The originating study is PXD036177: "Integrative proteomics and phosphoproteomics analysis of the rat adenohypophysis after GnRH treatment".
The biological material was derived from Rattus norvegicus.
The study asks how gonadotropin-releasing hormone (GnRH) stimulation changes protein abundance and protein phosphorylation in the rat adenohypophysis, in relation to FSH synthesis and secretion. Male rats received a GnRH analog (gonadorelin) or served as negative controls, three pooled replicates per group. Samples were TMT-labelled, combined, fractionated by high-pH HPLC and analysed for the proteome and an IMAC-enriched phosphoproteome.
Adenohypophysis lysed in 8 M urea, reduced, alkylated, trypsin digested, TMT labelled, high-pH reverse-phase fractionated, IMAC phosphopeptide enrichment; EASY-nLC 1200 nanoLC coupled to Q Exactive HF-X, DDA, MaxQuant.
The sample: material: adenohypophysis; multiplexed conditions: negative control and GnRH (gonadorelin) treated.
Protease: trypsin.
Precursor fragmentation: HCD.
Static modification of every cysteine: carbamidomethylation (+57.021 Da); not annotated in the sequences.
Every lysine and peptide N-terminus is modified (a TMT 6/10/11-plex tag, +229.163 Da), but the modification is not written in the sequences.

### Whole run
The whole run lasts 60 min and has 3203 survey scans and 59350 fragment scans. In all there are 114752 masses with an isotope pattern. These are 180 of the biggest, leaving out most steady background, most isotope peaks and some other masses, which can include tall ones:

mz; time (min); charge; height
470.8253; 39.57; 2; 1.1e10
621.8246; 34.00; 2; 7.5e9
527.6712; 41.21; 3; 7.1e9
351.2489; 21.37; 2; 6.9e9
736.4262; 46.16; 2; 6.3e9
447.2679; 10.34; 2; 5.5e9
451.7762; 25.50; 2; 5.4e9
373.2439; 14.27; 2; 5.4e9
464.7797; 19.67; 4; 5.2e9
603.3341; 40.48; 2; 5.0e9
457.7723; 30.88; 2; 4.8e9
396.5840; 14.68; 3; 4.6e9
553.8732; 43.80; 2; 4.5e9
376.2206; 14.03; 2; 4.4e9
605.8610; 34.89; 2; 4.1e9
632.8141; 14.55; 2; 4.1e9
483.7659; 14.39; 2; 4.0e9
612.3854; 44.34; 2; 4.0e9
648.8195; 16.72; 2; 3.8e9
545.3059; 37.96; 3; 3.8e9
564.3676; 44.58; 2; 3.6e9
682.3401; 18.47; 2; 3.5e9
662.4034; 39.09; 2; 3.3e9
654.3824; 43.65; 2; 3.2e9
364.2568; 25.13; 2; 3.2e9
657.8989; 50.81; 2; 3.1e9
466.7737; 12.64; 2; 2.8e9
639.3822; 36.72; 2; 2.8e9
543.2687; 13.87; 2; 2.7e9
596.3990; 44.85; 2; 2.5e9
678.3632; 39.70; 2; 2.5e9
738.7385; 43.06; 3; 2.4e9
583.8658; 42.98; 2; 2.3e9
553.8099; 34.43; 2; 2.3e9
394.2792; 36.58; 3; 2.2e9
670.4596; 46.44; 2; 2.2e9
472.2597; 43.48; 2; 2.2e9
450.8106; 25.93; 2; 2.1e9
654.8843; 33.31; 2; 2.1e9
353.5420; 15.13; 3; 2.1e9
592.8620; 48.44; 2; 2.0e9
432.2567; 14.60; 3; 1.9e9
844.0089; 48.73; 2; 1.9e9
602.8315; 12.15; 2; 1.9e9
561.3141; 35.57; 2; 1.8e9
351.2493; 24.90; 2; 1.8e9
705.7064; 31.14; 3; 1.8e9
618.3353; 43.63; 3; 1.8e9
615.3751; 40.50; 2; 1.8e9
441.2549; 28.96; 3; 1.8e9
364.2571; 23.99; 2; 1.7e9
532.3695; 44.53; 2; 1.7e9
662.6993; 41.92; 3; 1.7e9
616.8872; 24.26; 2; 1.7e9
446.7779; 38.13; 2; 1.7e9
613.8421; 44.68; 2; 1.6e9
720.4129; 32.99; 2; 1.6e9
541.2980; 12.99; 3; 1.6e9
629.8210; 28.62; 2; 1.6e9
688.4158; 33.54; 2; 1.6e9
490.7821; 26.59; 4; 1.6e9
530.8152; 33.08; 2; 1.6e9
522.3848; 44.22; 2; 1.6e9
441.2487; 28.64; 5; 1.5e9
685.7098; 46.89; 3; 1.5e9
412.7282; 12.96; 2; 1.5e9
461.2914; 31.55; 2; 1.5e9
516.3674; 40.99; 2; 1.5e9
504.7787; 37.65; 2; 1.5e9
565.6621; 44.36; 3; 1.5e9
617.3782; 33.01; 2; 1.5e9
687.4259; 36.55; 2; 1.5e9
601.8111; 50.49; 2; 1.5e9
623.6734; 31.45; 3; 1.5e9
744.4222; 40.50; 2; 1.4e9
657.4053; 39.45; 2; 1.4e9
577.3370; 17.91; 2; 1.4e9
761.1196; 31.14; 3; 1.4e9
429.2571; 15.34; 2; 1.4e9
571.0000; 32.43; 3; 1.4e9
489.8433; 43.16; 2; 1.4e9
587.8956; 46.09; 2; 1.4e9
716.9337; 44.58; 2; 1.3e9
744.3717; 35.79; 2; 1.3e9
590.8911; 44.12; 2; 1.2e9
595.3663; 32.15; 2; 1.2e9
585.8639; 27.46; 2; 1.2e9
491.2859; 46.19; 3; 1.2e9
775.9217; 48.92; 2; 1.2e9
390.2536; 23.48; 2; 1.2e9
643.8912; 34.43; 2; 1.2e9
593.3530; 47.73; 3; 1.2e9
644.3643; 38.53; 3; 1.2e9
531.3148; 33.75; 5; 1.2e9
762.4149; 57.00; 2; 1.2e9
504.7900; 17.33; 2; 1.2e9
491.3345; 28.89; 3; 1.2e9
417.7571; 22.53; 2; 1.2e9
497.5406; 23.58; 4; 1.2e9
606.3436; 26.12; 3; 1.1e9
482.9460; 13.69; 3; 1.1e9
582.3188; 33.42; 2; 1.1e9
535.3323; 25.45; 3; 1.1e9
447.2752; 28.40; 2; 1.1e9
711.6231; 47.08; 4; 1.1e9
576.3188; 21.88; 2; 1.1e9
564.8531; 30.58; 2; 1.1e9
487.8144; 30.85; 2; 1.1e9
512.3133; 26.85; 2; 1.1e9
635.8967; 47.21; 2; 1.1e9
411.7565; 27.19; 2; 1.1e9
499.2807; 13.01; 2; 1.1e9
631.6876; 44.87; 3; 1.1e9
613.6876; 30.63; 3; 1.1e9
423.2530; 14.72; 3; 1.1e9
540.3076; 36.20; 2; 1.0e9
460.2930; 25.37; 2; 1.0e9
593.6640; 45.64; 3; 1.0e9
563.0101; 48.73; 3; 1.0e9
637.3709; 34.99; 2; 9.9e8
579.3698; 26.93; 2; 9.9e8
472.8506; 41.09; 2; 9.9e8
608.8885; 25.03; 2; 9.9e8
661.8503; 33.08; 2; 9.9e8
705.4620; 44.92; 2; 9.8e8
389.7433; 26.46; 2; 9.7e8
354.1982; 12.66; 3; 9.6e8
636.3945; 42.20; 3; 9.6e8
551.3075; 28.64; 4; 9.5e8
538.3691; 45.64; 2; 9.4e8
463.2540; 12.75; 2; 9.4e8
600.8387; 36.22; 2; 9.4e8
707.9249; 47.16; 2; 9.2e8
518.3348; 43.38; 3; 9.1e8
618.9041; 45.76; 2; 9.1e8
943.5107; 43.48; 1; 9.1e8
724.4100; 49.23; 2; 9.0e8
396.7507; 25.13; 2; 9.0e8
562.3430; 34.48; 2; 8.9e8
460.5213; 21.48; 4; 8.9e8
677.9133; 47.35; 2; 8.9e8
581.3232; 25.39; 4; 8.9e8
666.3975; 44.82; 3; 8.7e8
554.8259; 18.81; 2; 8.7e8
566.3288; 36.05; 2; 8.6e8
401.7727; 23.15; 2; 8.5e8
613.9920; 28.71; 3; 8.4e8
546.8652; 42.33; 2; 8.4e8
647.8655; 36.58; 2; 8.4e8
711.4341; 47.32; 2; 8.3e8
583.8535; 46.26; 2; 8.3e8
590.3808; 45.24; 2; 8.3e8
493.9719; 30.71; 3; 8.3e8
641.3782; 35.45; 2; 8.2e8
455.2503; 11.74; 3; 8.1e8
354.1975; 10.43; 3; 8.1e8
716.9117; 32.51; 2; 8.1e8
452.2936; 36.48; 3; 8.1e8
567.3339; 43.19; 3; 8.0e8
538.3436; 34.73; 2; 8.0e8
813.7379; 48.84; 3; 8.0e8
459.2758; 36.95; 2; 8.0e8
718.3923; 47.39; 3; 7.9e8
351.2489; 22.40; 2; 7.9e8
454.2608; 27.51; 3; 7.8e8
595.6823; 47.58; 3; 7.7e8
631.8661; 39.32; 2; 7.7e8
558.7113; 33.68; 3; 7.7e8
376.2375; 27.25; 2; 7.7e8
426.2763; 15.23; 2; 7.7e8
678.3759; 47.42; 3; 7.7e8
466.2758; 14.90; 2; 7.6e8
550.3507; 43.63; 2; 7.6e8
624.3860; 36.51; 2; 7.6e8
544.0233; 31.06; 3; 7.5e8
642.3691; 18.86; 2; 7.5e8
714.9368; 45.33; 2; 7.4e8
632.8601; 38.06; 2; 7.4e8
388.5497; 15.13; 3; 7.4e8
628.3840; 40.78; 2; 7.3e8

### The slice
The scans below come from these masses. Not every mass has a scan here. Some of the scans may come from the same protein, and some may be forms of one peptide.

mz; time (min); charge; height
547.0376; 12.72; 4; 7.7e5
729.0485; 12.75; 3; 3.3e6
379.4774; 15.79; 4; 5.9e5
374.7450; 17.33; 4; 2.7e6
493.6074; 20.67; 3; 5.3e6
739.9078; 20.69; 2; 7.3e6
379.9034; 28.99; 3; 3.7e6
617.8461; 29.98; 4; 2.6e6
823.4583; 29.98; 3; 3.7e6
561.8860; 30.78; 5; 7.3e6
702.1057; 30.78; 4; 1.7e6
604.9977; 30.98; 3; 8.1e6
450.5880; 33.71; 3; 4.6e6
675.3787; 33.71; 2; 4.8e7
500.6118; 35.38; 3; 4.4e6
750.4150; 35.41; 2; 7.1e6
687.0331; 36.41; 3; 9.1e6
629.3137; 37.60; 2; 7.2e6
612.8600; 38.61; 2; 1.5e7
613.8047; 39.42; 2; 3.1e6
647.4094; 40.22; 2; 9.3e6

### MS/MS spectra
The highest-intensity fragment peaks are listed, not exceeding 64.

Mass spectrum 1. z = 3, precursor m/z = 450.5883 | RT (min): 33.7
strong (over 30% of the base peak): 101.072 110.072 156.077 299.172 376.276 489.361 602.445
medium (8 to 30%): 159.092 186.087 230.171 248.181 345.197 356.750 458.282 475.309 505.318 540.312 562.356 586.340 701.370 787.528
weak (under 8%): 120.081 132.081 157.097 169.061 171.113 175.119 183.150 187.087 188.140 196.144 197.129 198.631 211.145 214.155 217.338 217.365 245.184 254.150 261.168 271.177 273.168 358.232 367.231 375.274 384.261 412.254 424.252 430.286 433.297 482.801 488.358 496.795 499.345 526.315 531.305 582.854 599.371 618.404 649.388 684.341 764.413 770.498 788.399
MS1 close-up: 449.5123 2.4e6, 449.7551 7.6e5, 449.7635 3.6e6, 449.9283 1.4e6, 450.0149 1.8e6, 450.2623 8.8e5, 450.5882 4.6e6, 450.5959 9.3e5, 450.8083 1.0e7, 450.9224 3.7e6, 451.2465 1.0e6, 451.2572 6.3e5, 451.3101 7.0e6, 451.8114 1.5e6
Ion assignments:
376.276	y_1 +K
562.356	y_2 +W
649.388	y_3 +S
764.413	y_4 +D
345.197	b_1 +D
458.282	b_2 +I
586.340	b_3 +Q
701.370	b_4 +D
788.399	b_5 +S
273.168	y_2-NH3^2
684.341	b_4-NH3
430.286	a_2
101.072	Q immonium
159.092	W immonium
230.171	tag ion
Rank 1: DIQDSWK, 99%
From: Alpha-N-acetylgalactosaminidase (Naga, Q66H12)

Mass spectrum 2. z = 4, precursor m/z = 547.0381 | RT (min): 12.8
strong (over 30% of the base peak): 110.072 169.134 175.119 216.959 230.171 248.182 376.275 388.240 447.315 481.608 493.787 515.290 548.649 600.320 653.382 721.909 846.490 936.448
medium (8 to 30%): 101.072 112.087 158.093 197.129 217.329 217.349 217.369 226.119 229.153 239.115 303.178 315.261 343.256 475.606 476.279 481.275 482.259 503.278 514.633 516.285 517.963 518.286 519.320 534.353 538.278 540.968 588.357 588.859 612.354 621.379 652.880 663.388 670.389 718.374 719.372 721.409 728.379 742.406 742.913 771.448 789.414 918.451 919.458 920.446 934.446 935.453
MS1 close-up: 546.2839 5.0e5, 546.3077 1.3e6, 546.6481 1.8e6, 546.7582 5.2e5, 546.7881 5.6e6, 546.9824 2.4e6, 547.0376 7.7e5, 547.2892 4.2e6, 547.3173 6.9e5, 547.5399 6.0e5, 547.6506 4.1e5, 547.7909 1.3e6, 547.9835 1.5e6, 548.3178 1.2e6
Ion assignments:
376.275	y_1 +K
447.315	y_2 +A
621.379	y_4 +SS
846.490	y_6 +PQ
388.240	b_2 +AS
600.320	b_4 +PD
728.379	b_5 +Q
934.446	y_16-NH3^2
101.072	Q immonium
110.072	H immonium
230.171	tag ion
Rank 1: ASPDQNASTHTPQSSAK, 99%
From: Clathrin interactor 1 (Clint1, A0A0G2JW94)

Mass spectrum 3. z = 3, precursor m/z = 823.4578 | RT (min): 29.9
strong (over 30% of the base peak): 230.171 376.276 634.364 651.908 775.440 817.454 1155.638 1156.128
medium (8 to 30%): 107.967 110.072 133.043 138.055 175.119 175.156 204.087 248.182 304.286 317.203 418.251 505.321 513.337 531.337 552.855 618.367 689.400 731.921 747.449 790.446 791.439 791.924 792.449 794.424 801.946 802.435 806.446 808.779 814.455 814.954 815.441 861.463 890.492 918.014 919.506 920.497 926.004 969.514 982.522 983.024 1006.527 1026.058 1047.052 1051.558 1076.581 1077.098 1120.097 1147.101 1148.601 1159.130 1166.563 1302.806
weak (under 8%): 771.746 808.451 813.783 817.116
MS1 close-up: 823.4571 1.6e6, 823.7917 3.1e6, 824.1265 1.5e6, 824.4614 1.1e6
Ion assignments:
376.276	y_1 +K
505.321	y_2 +E
634.364	y_3 +E
747.449	y_4 +I
552.855	y_5^2 +K
1302.806	y_7 +PT
651.908	y_7^2
731.921	y_8^2 +C
775.440	y_9^2 +S
890.492	y_11^2 +TE
926.004	y_12^2 +A
969.514	y_13^2 +S
1026.058	y_14^2 +L
1076.581	y_15^2 +T
317.203	b_1 +S
418.251	b_2 +T
531.337	b_3 +L
618.367	b_4 +S
689.400	b_5 +A
790.446	b_6 +T
919.506	b_7 +E
1006.527	b_8 +S
1166.563	b_9 +C
861.463	b_12^2 +PTK
918.014	b_13^2 +I
982.522	b_14^2 +E
1047.052	b_15^2 +E
817.454	prec-H2O^3
133.043	C(cam) immonium
230.171	tag ion
983.024	b_14^2+i
Rank 1: STLSATESCPTKIEEK, 99%
From: Remodeling and spacing factor 1 (Rsf1, D3ZGQ8)

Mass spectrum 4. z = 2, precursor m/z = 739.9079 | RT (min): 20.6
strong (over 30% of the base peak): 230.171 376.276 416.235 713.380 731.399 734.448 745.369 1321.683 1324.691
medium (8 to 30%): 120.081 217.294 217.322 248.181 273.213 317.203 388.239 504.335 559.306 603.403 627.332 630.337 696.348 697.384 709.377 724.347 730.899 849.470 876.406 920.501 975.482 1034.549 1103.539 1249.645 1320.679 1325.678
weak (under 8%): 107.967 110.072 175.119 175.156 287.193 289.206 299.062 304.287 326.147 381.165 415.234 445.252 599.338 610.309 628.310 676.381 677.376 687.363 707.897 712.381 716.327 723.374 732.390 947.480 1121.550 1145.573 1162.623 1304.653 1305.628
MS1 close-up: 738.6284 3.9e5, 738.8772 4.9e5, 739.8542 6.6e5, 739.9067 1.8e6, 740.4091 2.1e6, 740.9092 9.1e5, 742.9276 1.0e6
Ion assignments:
376.276	y_1 +K
504.335	y_2 +Q
603.403	y_3 +V
734.448	y_4 +M
849.470	y_5 +D
920.501	y_6 +A
1034.549	y_7 +N
1162.623	y_8 +Q
317.203	b_1 +S
559.306	b_3 +QN
630.337	b_4 +A
745.369	b_5 +D
876.406	b_6 +M
975.482	b_7 +V
1103.539	b_8 +Q
416.235	y_5-H2O^2
1145.573	y_8-NH3
289.206	a_1
947.480	a_7
730.899	prec-H2O^2
731.399	prec-NH3^2
230.171	tag ion
Rank 1: SQNADMVQK, 99%
From: Clathrin interactor 1 (Clint1, A0A0G2JW94)

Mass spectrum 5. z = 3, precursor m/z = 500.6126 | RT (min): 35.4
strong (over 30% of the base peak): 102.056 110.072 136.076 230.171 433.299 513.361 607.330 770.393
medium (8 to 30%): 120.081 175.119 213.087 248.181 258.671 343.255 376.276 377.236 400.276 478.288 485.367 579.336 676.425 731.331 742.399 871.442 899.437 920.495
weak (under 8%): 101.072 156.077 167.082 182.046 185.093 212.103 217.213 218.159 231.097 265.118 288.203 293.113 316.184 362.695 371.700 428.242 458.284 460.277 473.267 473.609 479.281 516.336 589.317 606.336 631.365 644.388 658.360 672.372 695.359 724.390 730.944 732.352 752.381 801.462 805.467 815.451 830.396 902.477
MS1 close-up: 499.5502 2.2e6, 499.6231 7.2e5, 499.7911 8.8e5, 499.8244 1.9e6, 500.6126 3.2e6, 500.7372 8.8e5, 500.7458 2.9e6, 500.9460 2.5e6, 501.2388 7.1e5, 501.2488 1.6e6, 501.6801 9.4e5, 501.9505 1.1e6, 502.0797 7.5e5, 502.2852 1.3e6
Ion assignments:
376.276	y_1 +K
433.299	y_2 +G
695.359	y_4 +DM[Oxidation]
343.255	b_1 +L
400.276	b_2 +G
513.361	b_3 +I
676.425	b_4 +Y
805.467	b_5 +E
920.495	b_6 +D
516.336	y_3-CH4SO
631.365	y_4-CH4SO
902.477	b_6-H2O
485.367	a_3
479.281	prec-CH4SO^3
102.056	E immonium
136.076	Y immonium
230.171	tag ion
Rank 1: LGIYEDM[Oxidation]GK, 99%
From: Alpha-N-acetylgalactosaminidase (Naga, Q66H12)

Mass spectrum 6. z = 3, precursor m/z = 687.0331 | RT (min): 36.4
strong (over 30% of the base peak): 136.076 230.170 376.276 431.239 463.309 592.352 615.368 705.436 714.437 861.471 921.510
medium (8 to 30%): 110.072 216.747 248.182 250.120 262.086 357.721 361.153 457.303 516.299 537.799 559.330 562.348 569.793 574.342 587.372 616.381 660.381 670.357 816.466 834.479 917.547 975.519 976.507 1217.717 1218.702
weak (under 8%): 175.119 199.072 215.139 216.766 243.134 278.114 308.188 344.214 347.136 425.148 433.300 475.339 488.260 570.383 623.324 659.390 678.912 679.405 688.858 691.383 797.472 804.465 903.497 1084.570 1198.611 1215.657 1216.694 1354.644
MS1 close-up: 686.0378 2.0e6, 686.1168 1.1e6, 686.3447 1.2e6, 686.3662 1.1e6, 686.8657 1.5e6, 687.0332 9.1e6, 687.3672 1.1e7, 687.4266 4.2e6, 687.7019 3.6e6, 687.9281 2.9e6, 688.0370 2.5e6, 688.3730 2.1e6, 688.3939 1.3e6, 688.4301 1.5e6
Ion assignments:
376.276	y_1 +K
463.309	y_2 +S
592.352	y_3 +E
705.436	y_4 +I
834.479	y_5 +E
921.510	y_6 +S
1084.570	y_7 +Y
1198.611	y_8 +N
516.299	b_3 +ATN
615.368	b_4 +V
714.437	b_5 +V
861.471	b_6 +M[Oxidation]
975.519	b_7 +N
1354.644	b_10 +YSE
574.342	y_3-H2O
344.214	y_4-H2O^2
816.466	y_5-H2O
903.497	y_6-H2O
797.472	b_6-CH4SO
587.372	a_4
215.139	internal EI-CO
243.134	internal EI
250.120	internal NY-CO
262.086	internal M[Oxidation]N
278.114	internal NY
361.153	internal VM[Oxidation]N
425.148	internal M[Oxidation]NY
136.076	Y immonium
230.170	tag ion
Rank 1: ATNVVM[Oxidation]NYSEIESK, 99%
From: Clathrin interactor 1 (Clint1, A0A0G2JW94)
Another precursor seems to contribute: NIILEEGK (2+), giving y_2 433.300, b_3 570.383, y_4 691.383, y_5 804.465, y_6 917.547

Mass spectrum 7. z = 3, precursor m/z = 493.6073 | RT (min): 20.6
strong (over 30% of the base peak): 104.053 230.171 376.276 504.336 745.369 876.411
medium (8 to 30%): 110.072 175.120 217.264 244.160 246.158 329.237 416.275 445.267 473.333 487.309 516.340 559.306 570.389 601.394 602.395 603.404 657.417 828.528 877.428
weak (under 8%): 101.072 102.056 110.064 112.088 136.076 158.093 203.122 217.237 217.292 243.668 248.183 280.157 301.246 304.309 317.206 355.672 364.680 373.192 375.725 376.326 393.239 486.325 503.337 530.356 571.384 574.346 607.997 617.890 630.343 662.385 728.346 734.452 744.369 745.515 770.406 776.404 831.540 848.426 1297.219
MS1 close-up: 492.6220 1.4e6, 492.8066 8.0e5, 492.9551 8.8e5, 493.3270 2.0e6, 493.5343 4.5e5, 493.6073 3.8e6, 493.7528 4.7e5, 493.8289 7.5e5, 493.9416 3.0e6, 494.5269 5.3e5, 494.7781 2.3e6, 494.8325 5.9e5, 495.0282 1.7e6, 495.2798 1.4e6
The same neutral mass as scan 4, at another charge and at about the same time. The peaks in common include that scan's b_3, b_4, b_5, b_6, y_1, y_2, y_3 and y_4.
Ion assignments:
376.276	y_1 +K
504.336	y_2 +Q
603.404	y_3 +V
734.452	y_4 +M
317.206	b_1 +S
445.267	b_2 +Q
559.306	b_3 +N
630.343	b_4 +A
745.369	b_5 +D
876.411	b_6 +M
486.325	y_2-H2O
487.309	y_2-NH3
244.160	y_2-NH3^2
728.346	b_5-NH3
101.072	Q immonium
104.053	M immonium
230.171	tag ion
Rank 1: SQNADMVQK, 99%
From: Clathrin interactor 1 (Clint1, A0A0G2JW94)

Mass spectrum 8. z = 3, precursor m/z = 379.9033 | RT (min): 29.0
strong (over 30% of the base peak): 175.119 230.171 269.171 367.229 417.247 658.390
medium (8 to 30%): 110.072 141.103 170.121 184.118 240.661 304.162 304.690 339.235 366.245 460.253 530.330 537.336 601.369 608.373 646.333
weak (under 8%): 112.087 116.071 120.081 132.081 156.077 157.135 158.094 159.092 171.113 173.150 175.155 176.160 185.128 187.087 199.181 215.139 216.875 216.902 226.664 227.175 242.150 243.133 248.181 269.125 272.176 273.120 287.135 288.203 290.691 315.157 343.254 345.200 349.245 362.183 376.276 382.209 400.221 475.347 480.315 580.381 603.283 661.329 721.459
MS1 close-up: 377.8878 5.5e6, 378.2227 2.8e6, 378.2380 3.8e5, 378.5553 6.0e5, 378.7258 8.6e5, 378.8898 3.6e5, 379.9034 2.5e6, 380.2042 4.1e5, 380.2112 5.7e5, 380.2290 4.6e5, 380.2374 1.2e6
Ion assignments:
175.119	y_1 +R
304.162	y_2 +E
417.247	y_3 +L
530.330	y_4 +L
601.369	y_5 +A
658.390	y_6 +G
367.229	b_1 +H
184.118	b_1^2
480.315	b_2 +L
240.661	b_2^2
537.336	b_3 +G
269.171	b_3^2
608.373	b_4 +A
304.690	b_4^2
721.459	b_5 +L
158.094	y_1-NH3
287.135	y_2-NH3
400.221	y_3-NH3
339.235	a_1
580.381	a_4
157.135	internal AL-CO
171.113	internal LG
185.128	internal AL
199.181	internal LL-CO
215.139	internal LE-CO
227.175	internal LL
242.150	internal LGA
243.133	internal LE
110.072	H immonium
112.087	R-NH3 immonium
230.171	tag ion
Rank 1: HLGALLER, 99%
From: Dynein, axonemal, assembly factor 5 (Dnaaf5, A0ABK0LDA6)

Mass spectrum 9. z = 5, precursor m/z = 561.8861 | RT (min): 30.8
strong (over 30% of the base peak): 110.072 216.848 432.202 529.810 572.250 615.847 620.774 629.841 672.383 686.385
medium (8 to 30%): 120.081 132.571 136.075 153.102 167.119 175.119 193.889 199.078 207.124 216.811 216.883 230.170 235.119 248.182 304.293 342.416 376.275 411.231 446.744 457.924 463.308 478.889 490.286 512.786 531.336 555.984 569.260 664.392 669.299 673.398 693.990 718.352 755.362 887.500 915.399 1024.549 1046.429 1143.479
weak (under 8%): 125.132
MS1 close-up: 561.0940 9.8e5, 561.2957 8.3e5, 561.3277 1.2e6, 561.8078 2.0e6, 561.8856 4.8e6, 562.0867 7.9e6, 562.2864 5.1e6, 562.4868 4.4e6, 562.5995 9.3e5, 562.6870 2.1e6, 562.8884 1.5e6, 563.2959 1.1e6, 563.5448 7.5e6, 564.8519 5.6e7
Ion assignments:
175.119	y_1 +R
432.202	y_3 +PC
569.260	y_4 +H
755.362	y_6 +SV
915.399	y_7 +C
1046.429	y_8 +M
1143.479	y_9 +P
572.250	y_9^2
620.774	y_10^2 +P
669.299	y_11^2 +P
478.889	y_12^3 +P
531.336	b_3 +TVT
887.500	b_6 +IEN
1024.549	b_7 +H
512.786	b_7^2
629.841	b_9^2 +PH
686.385	b_10^2 +L
457.924	b_10^3
207.124	internal HP-CO
235.119	internal HP
110.072	H immonium
230.170	tag ion
Rank 1: TVTIENHPHLPPPPMCSVHPCR, 99%
From: Ubiquitin-like-conjugating enzyme ATG3 (Atg3, Q6AZ50)

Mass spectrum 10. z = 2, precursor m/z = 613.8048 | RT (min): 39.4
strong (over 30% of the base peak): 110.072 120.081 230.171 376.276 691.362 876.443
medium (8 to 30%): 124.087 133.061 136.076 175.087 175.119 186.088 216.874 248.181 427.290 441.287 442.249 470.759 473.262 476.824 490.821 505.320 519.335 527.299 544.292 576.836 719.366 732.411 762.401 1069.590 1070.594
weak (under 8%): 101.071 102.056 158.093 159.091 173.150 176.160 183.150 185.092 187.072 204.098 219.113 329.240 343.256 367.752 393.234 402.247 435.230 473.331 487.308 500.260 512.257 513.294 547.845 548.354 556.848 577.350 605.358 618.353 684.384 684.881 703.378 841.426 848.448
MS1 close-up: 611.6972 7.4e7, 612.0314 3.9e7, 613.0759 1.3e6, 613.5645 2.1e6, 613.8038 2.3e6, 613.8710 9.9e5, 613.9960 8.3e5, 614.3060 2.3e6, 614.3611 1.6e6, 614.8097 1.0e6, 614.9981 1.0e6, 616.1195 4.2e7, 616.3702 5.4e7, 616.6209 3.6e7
Ion assignments:
133.061	y_1 +N
204.098	y_2 +A
544.292	b_3 +QDA
691.362	b_4 +F
762.401	b_5 +A
876.443	b_6 +N
186.088	y_2-H2O
187.072	y_2-NH3
848.448	a_6
101.071	Q immonium
120.081	F immonium
230.171	tag ion
Rank 1: QDAFANFAN, 99%
From: Clathrin interactor 1 (Clint1, A0A0G2JW94)

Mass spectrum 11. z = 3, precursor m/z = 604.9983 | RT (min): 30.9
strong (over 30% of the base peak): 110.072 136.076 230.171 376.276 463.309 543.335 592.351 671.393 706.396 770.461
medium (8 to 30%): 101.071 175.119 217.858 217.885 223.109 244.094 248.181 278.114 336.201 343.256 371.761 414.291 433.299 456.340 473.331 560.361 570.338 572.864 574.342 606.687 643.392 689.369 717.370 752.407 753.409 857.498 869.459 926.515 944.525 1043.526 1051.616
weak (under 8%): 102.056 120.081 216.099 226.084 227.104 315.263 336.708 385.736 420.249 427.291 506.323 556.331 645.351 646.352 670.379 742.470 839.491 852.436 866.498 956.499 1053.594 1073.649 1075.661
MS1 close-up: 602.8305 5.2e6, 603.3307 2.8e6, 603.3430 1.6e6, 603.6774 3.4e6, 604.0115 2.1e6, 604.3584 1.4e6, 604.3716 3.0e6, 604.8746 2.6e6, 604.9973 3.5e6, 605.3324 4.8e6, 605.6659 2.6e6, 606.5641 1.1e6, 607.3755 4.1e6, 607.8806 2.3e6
Ion assignments:
376.276	y_1 +K
463.309	y_2 +S
592.351	y_3 +E
706.396	y_4 +N
869.459	y_5 +Y
956.499	y_6 +S
1043.526	y_7 +S
343.256	b_1 +L
414.291	b_2 +A
543.335	b_3 +E
671.393	b_4 +Q
770.461	b_5 +V
857.498	b_6 +S
944.525	b_7 +S
574.342	y_3-H2O
689.369	y_4-NH3
852.436	y_5-NH3
839.491	b_6-H2O
926.515	b_7-H2O
315.263	a_1
742.470	a_5
216.099	internal NE-CO
226.084	internal NE-H2O
244.094	internal NE
278.114	internal YN
101.071	Q immonium
102.056	E immonium
136.076	Y immonium
230.171	tag ion
Rank 1: LAEQVSSYNESK, 99%
From: GPALPP motifs-containing protein 1 (Gpalpp1, Q4V893)

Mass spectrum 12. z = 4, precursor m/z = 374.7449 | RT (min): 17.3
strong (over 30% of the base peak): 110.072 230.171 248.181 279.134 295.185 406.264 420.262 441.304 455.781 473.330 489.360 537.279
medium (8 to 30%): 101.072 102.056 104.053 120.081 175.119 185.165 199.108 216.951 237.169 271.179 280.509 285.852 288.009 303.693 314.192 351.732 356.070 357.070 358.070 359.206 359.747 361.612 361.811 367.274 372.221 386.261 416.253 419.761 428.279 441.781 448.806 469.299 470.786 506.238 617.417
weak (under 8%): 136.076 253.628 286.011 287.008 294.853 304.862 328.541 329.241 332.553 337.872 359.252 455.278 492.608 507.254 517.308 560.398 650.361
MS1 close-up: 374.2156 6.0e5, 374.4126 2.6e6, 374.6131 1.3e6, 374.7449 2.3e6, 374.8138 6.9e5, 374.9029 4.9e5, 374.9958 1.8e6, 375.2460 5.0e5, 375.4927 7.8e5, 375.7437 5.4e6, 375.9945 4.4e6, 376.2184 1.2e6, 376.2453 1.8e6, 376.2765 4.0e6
Ion assignments:
489.360	y_2 +LK
560.398	y_3 +A
351.732	b_2^2 +KD
420.262	b_3^2 +H
280.509	b_3^3
359.252	y_1-NH3
110.072	H immonium
230.171	tag ion
Rank 1: KDHPALK, 45%; or anything else, 55%
From: Zinc finger protein 462 (Zfp462, A0ABK0LIX2), if the peptide is right

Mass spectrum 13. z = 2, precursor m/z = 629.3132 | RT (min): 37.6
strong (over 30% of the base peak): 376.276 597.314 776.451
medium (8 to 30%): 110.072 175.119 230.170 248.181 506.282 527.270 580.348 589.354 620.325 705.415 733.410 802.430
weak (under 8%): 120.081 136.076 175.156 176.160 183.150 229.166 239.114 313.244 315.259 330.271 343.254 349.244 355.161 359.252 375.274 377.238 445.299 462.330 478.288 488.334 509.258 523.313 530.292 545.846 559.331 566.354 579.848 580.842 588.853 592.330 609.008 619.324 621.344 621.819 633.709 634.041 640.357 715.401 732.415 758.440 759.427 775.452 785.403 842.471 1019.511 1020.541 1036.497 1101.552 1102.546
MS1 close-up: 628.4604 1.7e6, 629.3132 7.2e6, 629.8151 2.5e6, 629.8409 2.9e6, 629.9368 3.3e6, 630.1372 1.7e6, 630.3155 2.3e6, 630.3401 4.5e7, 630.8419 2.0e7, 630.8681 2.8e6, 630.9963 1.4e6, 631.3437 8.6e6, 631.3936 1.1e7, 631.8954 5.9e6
Ion assignments:
175.119	y_1 +R
343.254	b_1 +L
1019.511	b_7-CH4SO
315.259	a_1
462.330	a_2
597.314	prec-CH4SO^2
120.081	F immonium
230.170	tag ion
Rank 1: LFM[Oxidation]EMADR, 50%; or LFMEM[Oxidation]ADR, 40%
From: Alpha-N-acetylgalactosaminidase (Naga, Q66H12)

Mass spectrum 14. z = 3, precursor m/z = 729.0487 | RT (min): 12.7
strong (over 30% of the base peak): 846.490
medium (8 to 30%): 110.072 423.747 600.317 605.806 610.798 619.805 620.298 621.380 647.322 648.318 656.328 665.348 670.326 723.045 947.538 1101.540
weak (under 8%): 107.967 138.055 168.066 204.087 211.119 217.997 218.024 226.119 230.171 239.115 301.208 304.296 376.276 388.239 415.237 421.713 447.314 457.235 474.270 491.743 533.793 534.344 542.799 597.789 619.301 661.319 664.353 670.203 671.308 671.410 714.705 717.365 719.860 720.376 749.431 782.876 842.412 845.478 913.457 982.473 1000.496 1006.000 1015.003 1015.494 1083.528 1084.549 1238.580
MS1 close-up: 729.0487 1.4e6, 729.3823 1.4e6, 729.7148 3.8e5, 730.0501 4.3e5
The same neutral mass as scan 2, in a different charge state and at about the same time. Shared peaks include scan 2's b_2, b_4, y_1, y_2, y_4 and y_6.
Ion assignments:
376.276	y_1 +K
447.314	y_2 +A
534.344	y_3 +S
621.380	y_4 +S
749.431	y_5 +Q
846.490	y_6 +P
423.747	y_6^2
947.538	y_7 +T
474.270	y_7^2
542.799	y_8^2 +H
301.208	b_1 +A
388.239	b_2 +S
600.317	b_4 +PD
842.412	b_6 +QN
913.457	b_7 +A
1000.496	b_8 +S
1101.540	b_9 +T
1238.580	b_10 +H
619.805	b_10^2
670.326	b_11^2 +T
782.876	b_13^2 +PQ
415.237	y_6-NH3^2
533.793	y_8-H2O^2
720.376	y_12-H2O^2
982.473	b_8-H2O
1083.528	b_9-H2O
610.798	b_10-H2O^2
661.319	b_11-H2O^2
723.045	prec-H2O^3
211.119	internal TH-CO
226.119	internal PQ
239.115	internal TH
110.072	H immonium
230.171	tag ion
Rank 1: ASPDQNASTHTPQSSAK, 99%
From: Clathrin interactor 1 (Clint1, A0A0G2JW94)

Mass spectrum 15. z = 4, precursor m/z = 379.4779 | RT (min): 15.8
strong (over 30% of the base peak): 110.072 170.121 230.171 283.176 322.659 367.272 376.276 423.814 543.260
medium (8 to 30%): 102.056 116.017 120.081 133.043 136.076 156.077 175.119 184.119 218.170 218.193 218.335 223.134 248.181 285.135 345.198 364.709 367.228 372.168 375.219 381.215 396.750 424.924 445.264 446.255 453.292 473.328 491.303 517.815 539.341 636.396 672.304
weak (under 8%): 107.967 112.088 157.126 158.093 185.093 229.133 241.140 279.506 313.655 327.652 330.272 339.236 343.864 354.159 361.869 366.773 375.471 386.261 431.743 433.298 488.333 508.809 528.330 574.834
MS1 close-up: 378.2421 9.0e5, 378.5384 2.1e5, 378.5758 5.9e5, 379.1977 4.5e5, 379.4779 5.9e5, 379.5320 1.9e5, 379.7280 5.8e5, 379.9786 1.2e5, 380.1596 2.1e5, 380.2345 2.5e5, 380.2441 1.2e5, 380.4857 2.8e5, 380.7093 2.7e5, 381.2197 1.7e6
Ion assignments:
376.276	y_1 +K
539.341	y_2 +Y
636.396	y_3 +P
396.750	y_4^2 +R
453.292	y_5^2 +L
517.815	y_6^2 +E
574.834	y_7^2 +N
367.228	b_1 +H
184.119	b_1^2
241.140	b_2^2 +N
508.809	y_6-H2O^2
431.743	b_5-NH3^2
339.236	a_1
375.219	prec-NH3^4
102.056	E immonium
110.072	H immonium
112.088	R-NH3 immonium
136.076	Y immonium
230.171	tag ion
375.471	prec-NH3^4+i
Rank 1: HNELRPYK, 99%
From: Zinc finger protein 462 (Zfp462, A0ABK0LIX2)

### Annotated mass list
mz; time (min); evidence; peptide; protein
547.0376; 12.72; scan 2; ASPDQNASTHTPQSSAK; Clint1
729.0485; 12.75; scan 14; ASPDQNASTHTPQSSAK; Clint1
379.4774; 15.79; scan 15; HNELRPYK; Zfp462
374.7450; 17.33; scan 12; KDHPALK (only a guess); Zfp462, if the peptide is right
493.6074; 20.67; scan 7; SQNADMVQK; Clint1
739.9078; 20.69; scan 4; SQNADMVQK; Clint1
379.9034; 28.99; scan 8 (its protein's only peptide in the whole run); HLGALLER; Dnaaf5 (rests on one peptide)
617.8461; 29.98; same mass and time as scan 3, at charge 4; STLSATESCPTKIEEK; Rsf1
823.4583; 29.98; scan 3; STLSATESCPTKIEEK; Rsf1
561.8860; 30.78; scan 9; TVTIENHPHLPPPPMCSVHPCR; Atg3
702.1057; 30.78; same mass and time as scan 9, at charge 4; TVTIENHPHLPPPPMCSVHPCR; Atg3
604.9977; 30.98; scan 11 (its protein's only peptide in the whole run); LAEQVSSYNESK; Gpalpp1 (rests on one peptide)
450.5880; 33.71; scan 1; DIQDSWK; Naga
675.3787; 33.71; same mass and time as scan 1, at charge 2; DIQDSWK; Naga
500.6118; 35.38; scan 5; LGIYEDM[Oxidation]GK; Naga
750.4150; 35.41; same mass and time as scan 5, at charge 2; LGIYEDM[Oxidation]GK; Naga
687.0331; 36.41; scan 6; ATNVVM[Oxidation]NYSEIESK; Clint1
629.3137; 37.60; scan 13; LFM[Oxidation]EMADR (site uncertain); Naga
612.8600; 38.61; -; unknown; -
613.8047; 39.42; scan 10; QDAFANFAN; Clint1
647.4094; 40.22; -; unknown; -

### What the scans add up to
- Scans 1, 5 and 13: 3 peptides of Alpha-N-acetylgalactosaminidase (Naga, Q66H12). These scans cover residues 54-61, 116-124 and 217-223 of its 415 residues.
- Scans 2, 4, 6, 7, 10 and 14: 4 peptides of Clathrin interactor 1 (Clint1, A0A0G2JW94). These scans cover residues 14-27, 298-314, 457-465 and 612-620 of its 623 residues.